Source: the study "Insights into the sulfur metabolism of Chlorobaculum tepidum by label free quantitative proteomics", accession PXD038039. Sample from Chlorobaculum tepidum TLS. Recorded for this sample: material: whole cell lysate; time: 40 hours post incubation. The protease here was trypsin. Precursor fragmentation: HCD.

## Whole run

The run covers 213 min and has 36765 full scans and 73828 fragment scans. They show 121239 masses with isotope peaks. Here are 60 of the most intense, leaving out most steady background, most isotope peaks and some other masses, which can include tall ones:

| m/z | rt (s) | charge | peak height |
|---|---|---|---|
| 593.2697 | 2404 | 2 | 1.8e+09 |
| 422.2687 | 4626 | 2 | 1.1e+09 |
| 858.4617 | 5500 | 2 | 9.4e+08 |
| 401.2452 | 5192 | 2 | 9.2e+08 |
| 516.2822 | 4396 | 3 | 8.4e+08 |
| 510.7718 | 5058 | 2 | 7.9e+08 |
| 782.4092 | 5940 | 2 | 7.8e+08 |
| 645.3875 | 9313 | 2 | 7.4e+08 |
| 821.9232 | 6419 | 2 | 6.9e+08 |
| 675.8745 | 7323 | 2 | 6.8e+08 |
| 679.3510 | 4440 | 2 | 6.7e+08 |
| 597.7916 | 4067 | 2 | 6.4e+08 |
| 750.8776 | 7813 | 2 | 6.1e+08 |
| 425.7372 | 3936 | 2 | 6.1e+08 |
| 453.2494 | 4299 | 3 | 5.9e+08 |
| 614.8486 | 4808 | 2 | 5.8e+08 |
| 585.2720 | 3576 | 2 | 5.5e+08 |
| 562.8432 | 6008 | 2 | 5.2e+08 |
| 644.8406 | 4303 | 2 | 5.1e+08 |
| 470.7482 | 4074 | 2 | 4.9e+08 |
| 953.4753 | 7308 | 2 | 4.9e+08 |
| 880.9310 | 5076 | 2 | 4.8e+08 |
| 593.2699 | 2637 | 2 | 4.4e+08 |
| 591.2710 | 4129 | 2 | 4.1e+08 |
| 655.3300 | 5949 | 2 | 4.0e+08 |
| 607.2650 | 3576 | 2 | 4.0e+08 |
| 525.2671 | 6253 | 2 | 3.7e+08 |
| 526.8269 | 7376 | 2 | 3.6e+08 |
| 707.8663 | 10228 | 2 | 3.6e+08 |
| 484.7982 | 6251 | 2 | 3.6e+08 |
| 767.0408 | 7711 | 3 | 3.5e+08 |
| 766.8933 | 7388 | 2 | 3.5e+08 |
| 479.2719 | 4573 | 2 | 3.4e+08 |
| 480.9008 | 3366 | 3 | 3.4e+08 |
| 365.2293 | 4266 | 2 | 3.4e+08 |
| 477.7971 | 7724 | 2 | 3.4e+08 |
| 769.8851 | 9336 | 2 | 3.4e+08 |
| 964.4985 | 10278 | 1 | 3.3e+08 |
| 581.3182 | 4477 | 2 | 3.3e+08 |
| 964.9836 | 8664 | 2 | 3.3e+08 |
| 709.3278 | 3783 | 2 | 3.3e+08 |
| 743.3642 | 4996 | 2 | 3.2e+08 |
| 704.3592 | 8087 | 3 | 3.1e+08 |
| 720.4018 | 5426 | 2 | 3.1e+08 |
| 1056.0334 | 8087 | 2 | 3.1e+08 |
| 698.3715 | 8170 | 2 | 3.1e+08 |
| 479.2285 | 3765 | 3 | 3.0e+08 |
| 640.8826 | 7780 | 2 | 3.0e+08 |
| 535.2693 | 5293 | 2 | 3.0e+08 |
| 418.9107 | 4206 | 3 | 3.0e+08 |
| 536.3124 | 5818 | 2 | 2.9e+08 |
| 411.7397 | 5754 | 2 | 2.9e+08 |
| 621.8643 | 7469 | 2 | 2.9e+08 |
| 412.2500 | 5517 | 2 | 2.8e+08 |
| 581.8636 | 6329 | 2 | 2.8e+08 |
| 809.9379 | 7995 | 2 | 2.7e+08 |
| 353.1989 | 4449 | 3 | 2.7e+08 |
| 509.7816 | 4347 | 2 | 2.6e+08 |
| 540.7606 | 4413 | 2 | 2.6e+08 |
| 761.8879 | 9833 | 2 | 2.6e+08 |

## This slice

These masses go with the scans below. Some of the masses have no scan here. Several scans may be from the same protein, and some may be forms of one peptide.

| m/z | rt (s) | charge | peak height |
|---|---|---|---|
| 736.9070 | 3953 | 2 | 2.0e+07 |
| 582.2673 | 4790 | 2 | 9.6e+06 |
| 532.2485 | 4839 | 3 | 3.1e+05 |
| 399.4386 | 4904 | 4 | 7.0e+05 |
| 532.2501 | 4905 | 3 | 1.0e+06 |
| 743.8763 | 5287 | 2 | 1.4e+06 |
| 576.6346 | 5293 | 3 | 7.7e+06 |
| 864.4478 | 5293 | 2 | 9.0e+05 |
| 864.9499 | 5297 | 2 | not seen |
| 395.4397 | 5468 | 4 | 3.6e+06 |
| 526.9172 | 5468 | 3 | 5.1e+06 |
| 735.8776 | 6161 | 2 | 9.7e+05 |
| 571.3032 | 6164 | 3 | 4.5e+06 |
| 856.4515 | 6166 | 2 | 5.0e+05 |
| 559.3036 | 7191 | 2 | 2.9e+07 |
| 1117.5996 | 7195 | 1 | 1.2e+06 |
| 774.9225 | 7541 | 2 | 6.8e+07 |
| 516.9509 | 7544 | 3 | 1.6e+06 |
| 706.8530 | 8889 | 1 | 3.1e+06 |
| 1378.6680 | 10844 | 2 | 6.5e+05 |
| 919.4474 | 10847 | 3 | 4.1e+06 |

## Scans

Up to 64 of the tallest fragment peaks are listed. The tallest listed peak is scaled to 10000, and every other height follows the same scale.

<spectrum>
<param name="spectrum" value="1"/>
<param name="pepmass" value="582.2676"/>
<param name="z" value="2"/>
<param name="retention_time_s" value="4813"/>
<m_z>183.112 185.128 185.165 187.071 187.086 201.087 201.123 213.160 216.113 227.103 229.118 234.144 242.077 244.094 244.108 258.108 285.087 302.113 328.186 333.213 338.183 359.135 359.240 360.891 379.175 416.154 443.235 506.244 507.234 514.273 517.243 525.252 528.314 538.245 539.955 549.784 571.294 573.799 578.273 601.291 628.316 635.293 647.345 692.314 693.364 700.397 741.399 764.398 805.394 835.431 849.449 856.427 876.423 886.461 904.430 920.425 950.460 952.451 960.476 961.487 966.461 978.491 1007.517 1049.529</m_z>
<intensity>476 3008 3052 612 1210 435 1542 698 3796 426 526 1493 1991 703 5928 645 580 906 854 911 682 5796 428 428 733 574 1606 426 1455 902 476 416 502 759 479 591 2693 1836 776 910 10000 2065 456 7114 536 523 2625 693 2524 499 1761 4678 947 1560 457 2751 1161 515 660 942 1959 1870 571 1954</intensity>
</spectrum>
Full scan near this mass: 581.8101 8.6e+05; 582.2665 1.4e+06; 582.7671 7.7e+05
Explained peaks:
y3 379.175
y5 507.234
y6 578.273
y7 635.293
y8 692.314
y9 805.394
y10 920.425
b2 244.108
b3 359.135
y5-CH4SO 443.235
y6-CH4SO 514.273
y7-CH4SO 571.294
y8-CH4SO 628.316
y9-CH4SO 741.399
y10-CH4SO 856.427
a2 216.113
What it could be: {"GWDLGGAGAGM(ox)R": "99%"}

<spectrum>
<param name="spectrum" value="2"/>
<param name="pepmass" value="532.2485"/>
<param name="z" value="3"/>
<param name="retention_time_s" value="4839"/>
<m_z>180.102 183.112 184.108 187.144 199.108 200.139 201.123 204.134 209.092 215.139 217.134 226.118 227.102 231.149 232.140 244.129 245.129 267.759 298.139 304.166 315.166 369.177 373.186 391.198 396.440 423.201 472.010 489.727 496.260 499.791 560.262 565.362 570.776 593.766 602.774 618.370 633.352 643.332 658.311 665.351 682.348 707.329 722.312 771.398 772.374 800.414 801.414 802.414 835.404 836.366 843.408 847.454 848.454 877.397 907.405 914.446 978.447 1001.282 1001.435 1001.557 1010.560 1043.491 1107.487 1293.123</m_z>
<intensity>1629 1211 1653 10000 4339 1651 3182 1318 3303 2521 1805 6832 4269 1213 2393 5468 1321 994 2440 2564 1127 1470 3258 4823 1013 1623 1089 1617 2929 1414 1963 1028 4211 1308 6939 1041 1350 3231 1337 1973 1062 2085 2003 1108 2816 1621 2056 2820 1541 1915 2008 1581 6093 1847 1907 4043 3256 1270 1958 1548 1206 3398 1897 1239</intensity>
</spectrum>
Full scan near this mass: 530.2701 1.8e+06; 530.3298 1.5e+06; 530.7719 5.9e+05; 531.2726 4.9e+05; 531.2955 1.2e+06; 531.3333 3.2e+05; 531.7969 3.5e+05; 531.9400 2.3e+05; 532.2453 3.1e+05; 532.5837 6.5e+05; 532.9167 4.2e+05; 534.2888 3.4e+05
Explained peaks:
y3 423.201
y4 560.262
y5 707.329
y6 836.366
y7 907.405
y8 978.447
y8++ 489.727
y9 1107.487
y10++ 602.774
b2 244.129
b3 391.198
y4-CH4SO 496.260
y5-CH4SO 643.332
y6-CH4SO 772.374
y7-CH4SO 843.408
y8-CH4SO 914.446
y9-CH4SO 1043.491
y10-CH4SO++ 570.776
y10-H2O++ 593.766
b2-H2O 226.118
b2-NH3 227.102
b3-H2O 373.186
internal PEA 298.139
internal PEAA 369.177
What it could be: {"DKFPEAAEFHTM(ox)R": "99%"}

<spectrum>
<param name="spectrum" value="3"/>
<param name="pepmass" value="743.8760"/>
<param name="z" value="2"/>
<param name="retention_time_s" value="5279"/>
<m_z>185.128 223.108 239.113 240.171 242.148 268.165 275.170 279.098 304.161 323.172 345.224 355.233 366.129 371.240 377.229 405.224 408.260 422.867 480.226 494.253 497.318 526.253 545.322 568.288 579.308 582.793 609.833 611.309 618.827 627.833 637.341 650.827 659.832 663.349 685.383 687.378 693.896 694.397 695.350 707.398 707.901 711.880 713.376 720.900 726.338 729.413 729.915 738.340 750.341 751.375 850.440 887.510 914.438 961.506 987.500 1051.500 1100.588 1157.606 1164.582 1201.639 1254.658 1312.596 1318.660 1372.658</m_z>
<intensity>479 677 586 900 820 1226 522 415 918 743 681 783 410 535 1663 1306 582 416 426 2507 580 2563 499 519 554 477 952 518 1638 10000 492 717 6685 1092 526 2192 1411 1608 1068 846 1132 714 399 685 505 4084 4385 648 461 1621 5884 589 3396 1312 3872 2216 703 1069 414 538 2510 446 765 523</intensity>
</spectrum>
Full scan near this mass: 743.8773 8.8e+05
Explained peaks:
y5 637.341
y6 751.375
y7 914.438
y8 1051.500
y8++ 526.253
y9 1164.582
y9++ 582.793
y10++ 611.309
y11 1318.660
y11++ 659.832
y12++ 695.350
b4 323.172
y3-CH4SO 371.240
y6-CH4SO 687.378
y7-CH4SO 850.440
y8-CH4SO 987.500
y8-CH4SO++ 494.253
y9-CH4SO 1100.588
y10-CH4SO 1157.606
y10-CH4SO++ 579.308
y11-CH4SO 1254.658
y11-CH4SO++ 627.833
y11-H2O++ 650.827
y12-NH3 1372.658
y12-CH4SO++ 663.349
precursor-CH4SO++ 711.880
internal PGL 268.165
internal PGLH 405.224
internal PGLHY 568.288
What it could be: {"PAPGLHYNTTM(ox)LR": "99%"}

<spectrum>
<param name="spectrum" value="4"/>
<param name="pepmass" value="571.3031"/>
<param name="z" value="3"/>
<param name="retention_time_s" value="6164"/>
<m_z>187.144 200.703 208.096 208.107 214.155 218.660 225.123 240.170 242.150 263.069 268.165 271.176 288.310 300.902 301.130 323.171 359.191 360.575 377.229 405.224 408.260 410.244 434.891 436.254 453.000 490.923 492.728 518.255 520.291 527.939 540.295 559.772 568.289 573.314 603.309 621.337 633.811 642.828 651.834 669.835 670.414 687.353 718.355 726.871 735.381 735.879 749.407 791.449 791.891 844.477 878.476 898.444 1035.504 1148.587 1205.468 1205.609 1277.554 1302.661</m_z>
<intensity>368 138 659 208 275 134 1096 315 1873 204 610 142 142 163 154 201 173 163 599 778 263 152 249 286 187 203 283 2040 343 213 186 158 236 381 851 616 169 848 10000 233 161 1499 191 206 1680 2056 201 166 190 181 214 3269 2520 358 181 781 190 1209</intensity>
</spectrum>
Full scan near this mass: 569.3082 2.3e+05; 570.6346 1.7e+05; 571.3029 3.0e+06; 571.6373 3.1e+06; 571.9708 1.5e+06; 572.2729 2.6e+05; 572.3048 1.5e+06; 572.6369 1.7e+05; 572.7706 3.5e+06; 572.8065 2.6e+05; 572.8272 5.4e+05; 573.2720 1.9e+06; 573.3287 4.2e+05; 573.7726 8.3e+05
Explained peaks:
y4 520.291
y5 621.337
y6 735.381
y7 898.444
y8 1035.504
y8++ 518.255
y9 1148.587
y10 1205.609
y10++ 603.309
y11 1302.661
y11++ 651.834
y12++ 687.353
y13++ 735.879
y13+++ 490.923
b2 242.150
b4 410.244
y2-NH3 271.176
y6-NH3 718.355
y6-H2O++ 359.191
y11-H2O++ 642.828
y13-H2O++ 726.871
b2-NH3 225.123
a2 214.155
internal PGL 268.165
internal HY 301.130
internal PAPG 323.171
internal PGLH 405.224
internal PAPGL 436.254
internal PGLHY 568.289
internal PAPGLH 573.314
What it could be: {"IQPAPGLHYNTTMLR": "99%"}

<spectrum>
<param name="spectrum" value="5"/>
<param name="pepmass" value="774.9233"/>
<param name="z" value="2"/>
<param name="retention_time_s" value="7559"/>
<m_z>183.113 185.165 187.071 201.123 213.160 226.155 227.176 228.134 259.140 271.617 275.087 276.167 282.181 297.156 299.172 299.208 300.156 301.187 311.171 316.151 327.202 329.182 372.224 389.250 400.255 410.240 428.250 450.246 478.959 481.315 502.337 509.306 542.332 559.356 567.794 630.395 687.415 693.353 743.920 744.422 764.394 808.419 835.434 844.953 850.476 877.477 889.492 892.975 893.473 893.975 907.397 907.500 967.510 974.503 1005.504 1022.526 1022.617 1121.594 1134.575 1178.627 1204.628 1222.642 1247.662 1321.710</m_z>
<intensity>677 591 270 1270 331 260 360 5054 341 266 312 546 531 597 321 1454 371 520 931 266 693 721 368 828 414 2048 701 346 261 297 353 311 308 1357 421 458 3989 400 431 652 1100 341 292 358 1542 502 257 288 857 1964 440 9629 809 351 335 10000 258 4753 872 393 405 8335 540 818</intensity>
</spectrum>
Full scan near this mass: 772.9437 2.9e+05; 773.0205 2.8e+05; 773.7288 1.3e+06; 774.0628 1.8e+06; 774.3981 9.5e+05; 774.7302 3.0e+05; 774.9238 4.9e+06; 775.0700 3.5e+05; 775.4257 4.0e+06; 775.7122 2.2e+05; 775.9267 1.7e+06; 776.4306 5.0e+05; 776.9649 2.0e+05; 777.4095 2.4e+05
Explained peaks:
y2 276.167
y3 389.250
y4 502.337
y5 559.356
y6 630.395
y7 687.415
y8 850.476
y9 907.500
y10 1022.526
y11 1121.594
y12 1222.642
y13 1321.710
b3 228.134
b4 327.202
b5 428.250
y2-NH3 259.140
y3-NH3 372.224
y5-NH3 542.332
y9-H2O 889.492
y10-NH3 1005.504
y12-H2O 1204.628
b5-H2O 410.240
b6-H2O 509.306
a4 299.208
a5 400.255
internal VT-H2O 183.113
internal LV-CO 185.165
internal VT 201.123
internal LV 213.160
internal II 227.176
internal GAGI 299.172
internal TVD 316.151
What it could be: {"GGLVTVDGYGAGIITR": "99%"}

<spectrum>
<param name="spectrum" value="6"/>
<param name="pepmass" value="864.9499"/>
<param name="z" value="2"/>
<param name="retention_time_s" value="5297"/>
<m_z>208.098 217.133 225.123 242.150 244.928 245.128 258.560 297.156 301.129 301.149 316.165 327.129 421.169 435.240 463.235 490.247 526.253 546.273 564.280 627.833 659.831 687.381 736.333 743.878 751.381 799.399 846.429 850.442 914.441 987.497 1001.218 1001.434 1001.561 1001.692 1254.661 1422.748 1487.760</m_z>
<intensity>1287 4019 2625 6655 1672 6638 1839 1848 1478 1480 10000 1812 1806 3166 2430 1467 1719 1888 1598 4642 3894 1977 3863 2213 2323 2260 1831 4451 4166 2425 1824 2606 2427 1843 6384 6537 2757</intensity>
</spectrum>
Explained peaks:
y3 435.240
y6 751.381
y7 914.441
y8++ 526.253
y11++ 659.831
y13++ 743.878
b2 242.150
y6-CH4SO 687.381
y7-CH4SO 850.442
y8-CH4SO 987.497
y11-CH4SO 1254.661
y11-CH4SO++ 627.833
y13-CH4SO 1422.748
y14-NH3++ 799.399
b2-NH3 225.123
internal QPA 297.156
What it could be: {"IQPAPGLHYNTTM(ox)LR as its M+1 isotope": "90%"}

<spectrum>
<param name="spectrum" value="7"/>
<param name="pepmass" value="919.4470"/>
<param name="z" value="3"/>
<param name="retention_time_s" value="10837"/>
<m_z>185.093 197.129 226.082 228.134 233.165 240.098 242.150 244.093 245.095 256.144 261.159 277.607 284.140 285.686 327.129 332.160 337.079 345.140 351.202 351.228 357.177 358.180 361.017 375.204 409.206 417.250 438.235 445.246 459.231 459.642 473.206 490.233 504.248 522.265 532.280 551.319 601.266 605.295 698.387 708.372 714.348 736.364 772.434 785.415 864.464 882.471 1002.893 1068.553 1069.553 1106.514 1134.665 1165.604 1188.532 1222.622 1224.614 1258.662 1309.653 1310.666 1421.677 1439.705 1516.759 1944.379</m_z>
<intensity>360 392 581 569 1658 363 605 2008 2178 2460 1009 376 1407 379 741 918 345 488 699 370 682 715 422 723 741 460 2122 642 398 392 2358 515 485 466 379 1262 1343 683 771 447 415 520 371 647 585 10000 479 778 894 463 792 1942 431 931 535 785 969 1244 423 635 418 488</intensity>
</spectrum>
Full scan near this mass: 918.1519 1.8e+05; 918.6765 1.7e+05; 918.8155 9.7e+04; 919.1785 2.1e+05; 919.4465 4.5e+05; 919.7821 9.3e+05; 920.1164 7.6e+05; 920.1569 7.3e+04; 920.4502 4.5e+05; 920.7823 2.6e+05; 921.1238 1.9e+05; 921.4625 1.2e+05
Explained peaks:
y3 351.202
y4 438.235
y5 551.319
y6 698.387
y7 785.415
y8 882.471
y9 1068.553
y10 1165.604
y11 1222.622
y12 1309.653
b2 261.159
b3 375.204
b4 504.248
b5 605.295
y8-H2O 864.464
y13-NH3 1421.677
b3-NH3 358.180
b10-NH3 1188.532
a2 233.165
internal PS 185.093
internal NE-H2O 226.082
internal LN 228.134
internal QL 242.150
internal NE 244.093
internal PM(ox) 245.095
internal PW-CO 256.144
internal PW 284.140
internal NET-H2O 327.129
internal PSF 332.160
internal NET 345.140
internal LNE 357.177
internal PSFI 445.246
internal TPM(ox)L 459.231
internal PM(ox)LD 473.206
internal PSFIS 532.280
internal PM(ox)LDQ 601.266
internal PM(ox)LDQL 714.348
y9 13C 1069.553
y12 13C 1310.666
What it could be: {"FLNETPM(ox)LDQLESGPWPSFISGFK": "99%"}

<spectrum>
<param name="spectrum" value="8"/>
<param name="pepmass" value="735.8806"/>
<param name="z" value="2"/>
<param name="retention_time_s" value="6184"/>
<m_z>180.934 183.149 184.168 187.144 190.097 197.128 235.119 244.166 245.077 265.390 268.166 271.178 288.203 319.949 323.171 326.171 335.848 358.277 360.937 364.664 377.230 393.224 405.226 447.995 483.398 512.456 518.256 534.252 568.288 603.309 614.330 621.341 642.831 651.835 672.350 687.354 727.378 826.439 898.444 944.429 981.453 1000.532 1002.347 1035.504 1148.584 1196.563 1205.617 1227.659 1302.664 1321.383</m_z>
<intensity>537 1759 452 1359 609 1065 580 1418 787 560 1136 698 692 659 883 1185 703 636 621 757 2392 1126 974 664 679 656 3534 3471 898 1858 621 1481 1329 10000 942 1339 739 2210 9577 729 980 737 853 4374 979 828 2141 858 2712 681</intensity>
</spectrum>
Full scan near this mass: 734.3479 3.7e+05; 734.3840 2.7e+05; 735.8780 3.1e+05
Against scan 3, the neutral mass is about 15.99 Da lighter. The peaks in common include scan 3's b4. Moved by the same mass, divided by the ion's charge: that scan's y5 to 621.341, y7 to 898.444, y8 to 1035.504, y8++ to 518.256, y9 to 1148.584.
Explained peaks:
y2 288.203
y5 621.341
y7 898.444
y8 1035.504
y8++ 518.256
y9 1148.584
y10 1205.617
y10++ 603.309
y11 1302.664
y11++ 651.835
y12++ 687.354
b4 323.171
y2-NH3 271.178
y11-H2O++ 642.831
internal PGL 268.166
internal PGLH 405.226
internal PGLHY 568.288
What it could be: {"PAPGLHYNTTMLR": "99%"}

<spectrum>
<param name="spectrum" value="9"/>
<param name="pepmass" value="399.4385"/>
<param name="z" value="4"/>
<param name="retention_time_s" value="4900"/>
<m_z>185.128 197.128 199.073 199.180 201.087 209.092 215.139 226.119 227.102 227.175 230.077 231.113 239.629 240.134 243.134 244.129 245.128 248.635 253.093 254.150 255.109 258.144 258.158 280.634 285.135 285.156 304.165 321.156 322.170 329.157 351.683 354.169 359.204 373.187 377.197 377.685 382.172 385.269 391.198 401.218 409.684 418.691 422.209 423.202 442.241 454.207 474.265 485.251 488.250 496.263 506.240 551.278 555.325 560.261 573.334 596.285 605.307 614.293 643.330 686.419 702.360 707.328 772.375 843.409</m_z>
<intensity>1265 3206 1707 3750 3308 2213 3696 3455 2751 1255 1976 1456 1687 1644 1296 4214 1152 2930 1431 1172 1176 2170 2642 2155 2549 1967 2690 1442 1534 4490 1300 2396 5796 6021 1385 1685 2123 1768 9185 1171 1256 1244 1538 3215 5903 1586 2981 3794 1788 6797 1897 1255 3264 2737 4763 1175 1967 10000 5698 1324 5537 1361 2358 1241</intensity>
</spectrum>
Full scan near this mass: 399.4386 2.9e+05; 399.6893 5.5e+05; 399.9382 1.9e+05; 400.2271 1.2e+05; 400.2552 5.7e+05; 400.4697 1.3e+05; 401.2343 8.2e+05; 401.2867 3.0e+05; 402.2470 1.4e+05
Same neutral mass as scan 2, at another charge. Shared peaks include that scan's b2, b3, y3, y4 and y5.
Explained peaks:
y3 423.202
y4 560.261
y4++ 280.634
y5 707.328
y5++ 354.169
y6++ 418.691
y7++ 454.207
b2 244.129
b3 391.198
b4 488.250
y2-CH4SO 258.158
y3-CH4SO 359.204
y4-CH4SO 496.263
y4-CH4SO++ 248.635
y5-CH4SO 643.330
y5-CH4SO++ 322.170
y6-CH4SO 772.375
y6-H2O++ 409.684
y7-CH4SO 843.409
y7-CH4SO++ 422.209
b2-H2O 226.119
b2-NH3 227.102
b3-H2O 373.187
What it could be: {"DKFPEAAEFHTM(ox)R": "99%"}

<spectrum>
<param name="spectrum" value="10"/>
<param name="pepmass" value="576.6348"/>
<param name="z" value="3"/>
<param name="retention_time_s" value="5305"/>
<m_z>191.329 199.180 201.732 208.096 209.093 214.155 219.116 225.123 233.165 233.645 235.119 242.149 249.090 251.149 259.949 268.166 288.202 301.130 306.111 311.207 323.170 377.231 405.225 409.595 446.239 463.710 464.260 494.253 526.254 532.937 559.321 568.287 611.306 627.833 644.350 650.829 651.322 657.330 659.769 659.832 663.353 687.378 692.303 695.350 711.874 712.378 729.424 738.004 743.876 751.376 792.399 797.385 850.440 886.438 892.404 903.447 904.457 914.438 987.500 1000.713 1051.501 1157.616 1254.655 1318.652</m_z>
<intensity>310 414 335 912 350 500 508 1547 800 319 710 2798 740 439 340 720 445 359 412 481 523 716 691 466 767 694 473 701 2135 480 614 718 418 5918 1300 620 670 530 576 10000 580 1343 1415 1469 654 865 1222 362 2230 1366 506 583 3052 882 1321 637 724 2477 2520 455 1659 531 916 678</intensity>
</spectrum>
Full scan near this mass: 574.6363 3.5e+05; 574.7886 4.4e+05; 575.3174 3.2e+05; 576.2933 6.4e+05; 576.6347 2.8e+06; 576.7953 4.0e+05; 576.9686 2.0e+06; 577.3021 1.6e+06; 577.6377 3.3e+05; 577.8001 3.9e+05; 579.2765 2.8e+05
Relative to scan 4, this peptide measures about 16.00 Da heavier. The peaks in common include scan 4's b2. Shifted by that mass, divided by the ion's charge: scan 4's y6 to 751.376, y7 to 914.438, y8 to 1051.501, y8++ to 526.254, y10++ to 611.306.
Explained peaks:
y2 288.202
y6 751.376
y7 914.438
y8 1051.501
y8++ 526.254
y10++ 611.306
y11 1318.652
y11++ 659.832
y12++ 695.350
y13++ 743.876
b2 242.149
y6-CH4SO 687.378
y7-CH4SO 850.440
y8-CH4SO 987.500
y8-CH4SO++ 494.253
y11-CH4SO 1254.655
y11-CH4SO++ 627.833
y11-H2O++ 650.829
y11-NH3++ 651.322
y12-CH4SO++ 663.353
y13-CH4SO++ 711.874
b2-NH3 225.123
a2 214.155
a3 311.207
internal TM(ox) 249.090
internal LH 251.149
internal PGL 268.166
internal HY 301.130
internal PAPG 323.170
internal PGLH 405.225
internal PGLHY 568.287
y13-CH4SO++ 13C 712.378
What it could be: {"IQPAPGLHYNTTM(ox)LR": "99%"}
Apparently also in the isolation window: RVTGNEASAIGLAAAAQK (3+), giving y6 559.321, b6 657.330, y8 729.424, b9 886.438

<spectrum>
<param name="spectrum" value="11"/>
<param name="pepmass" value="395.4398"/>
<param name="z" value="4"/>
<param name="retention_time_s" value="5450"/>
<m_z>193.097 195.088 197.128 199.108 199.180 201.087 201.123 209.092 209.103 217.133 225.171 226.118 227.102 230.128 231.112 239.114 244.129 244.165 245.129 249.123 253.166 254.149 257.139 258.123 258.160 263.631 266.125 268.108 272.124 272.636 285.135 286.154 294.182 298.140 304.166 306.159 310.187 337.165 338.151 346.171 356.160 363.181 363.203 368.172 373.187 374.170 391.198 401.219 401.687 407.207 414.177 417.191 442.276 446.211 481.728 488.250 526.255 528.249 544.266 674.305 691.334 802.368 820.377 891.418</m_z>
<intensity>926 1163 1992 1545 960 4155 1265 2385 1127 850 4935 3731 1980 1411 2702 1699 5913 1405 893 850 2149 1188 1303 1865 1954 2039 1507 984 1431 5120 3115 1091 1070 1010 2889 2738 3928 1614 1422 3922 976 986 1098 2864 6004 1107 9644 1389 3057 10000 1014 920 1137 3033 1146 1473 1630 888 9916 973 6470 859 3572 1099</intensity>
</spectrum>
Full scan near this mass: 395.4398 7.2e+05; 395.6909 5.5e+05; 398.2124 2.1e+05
Compared with scan 2, the neutral mass is about 15.99 Da lighter. Recurring here: scan 2's b2 and b3. Moved by the same mass: that scan's y3 to 407.207, y4 to 544.266, y5 to 691.334, y6 to 820.377, y7 to 891.418.
Explained peaks:
y2 306.159
y3 407.207
y4 544.266
y4++ 272.636
y5 691.334
y5++ 346.171
y6 820.377
y7 891.418
y7++ 446.211
y8++ 481.728
b2 244.129
b3 391.198
b4 488.250
y4-H2O 526.255
y4-H2O++ 263.631
y5-NH3 674.305
y5-H2O++ 337.165
y6-H2O 802.368
y6-H2O++ 401.687
b2-H2O 226.118
b2-NH3 227.102
b3-H2O 373.187
b3-NH3 374.170
a3 363.203
internal EA 201.087
internal FP-CO 217.133
internal HT 239.114
internal FP 245.129
internal FH-CO 257.139
internal EAA 272.124
internal FH 285.135
internal PEA 298.140
internal EFH 414.177
What it could be: {"DKFPEAAEFHTMR": "99%"}

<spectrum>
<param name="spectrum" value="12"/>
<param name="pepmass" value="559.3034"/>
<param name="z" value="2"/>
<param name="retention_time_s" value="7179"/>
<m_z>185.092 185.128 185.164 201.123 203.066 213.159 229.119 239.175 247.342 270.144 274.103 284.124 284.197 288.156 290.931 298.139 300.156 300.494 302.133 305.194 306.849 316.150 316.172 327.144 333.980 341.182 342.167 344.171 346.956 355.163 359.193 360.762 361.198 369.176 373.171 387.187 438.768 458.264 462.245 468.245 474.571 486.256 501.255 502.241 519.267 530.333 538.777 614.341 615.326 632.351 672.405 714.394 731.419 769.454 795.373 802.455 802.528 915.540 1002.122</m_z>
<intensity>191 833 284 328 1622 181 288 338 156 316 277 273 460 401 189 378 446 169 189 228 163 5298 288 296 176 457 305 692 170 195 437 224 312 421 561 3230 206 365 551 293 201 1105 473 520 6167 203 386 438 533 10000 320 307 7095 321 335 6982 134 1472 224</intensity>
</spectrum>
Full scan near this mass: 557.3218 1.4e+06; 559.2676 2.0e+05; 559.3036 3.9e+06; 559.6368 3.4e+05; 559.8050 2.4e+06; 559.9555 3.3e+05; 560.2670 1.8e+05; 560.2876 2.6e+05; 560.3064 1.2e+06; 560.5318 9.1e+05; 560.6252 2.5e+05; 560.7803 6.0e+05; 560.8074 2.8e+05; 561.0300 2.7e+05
Explained peaks:
y2 361.198
y3 462.245
y4 519.267
y5 632.351
y6 731.419
y7 802.455
y8 915.540
b2 203.066
b3 316.150
b4 387.187
b5 486.256
y2-NH3 344.171
y4-H2O 501.255
y4-NH3 502.241
y5-H2O 614.341
y5-NH3 615.326
y6-NH3 714.394
b3-H2O 298.139
b4-H2O 369.176
b5-H2O 468.245
a3 288.156
a4 359.193
a5 458.264
internal LA 185.128
internal VI-CO 185.164
internal DL-CO 201.123
internal VI 213.159
internal DL 229.119
internal LAV 284.197
internal DLA 300.156
What it could be: {"SDLAVIGTWR": "99%"}

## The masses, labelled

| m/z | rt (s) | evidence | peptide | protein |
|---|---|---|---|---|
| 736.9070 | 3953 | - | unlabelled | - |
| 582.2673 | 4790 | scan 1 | GWDLGGAGAGM(ox)R | dsrA-1 |
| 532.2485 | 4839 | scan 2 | DKFPEAAEFHTM(ox)R | dsrA-1 |
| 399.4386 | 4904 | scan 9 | DKFPEAAEFHTM(ox)R | dsrA-1 |
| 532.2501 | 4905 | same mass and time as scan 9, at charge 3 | DKFPEAAEFHTM(ox)R | dsrA-1 |
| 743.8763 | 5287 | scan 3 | PAPGLHYNTTM(ox)LR | dsrA-1 |
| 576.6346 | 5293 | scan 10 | IQPAPGLHYNTTM(ox)LR | dsrA-1 |
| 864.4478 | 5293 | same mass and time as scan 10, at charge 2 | IQPAPGLHYNTTM(ox)LR | dsrA-1 |
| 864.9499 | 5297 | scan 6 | IQPAPGLHYNTTM(ox)LR as its M+1 isotope | dsrA-1 |
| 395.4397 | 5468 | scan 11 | DKFPEAAEFHTMR | dsrA-1 |
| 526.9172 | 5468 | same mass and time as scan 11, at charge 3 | DKFPEAAEFHTMR | dsrA-1 |
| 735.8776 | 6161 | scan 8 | PAPGLHYNTTMLR | dsrA-1 |
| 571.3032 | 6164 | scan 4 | IQPAPGLHYNTTMLR | dsrA-1 |
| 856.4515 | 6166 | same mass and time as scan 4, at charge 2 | IQPAPGLHYNTTMLR | dsrA-1 |
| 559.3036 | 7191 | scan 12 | SDLAVIGTWR | dsrA-1 |
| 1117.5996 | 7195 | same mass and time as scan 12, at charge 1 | SDLAVIGTWR | dsrA-1 |
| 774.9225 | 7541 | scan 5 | GGLVTVDGYGAGIITR | dsrA-1 |
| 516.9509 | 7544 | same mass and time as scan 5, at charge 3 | GGLVTVDGYGAGIITR | dsrA-1 |
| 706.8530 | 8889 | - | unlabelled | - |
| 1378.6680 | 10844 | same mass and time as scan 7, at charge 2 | FLNETPM(ox)LDQLESGPWPSFISGFK | dsrA-1 |
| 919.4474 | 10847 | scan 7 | FLNETPM(ox)LDQLESGPWPSFISGFK | dsrA-1 |

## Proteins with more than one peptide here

- Scans 1, 2, 3, 4, 5, 6, 7, 8, 9, 10, 11 and 12: 7 peptides of Sulfite reductase, dissimilatory-type, alpha subunit (dsrA-1, Q8K5E9). These scans cover residues 25-48, 79-94, 100-127, 171-182 and 242-251 of its 416 residues.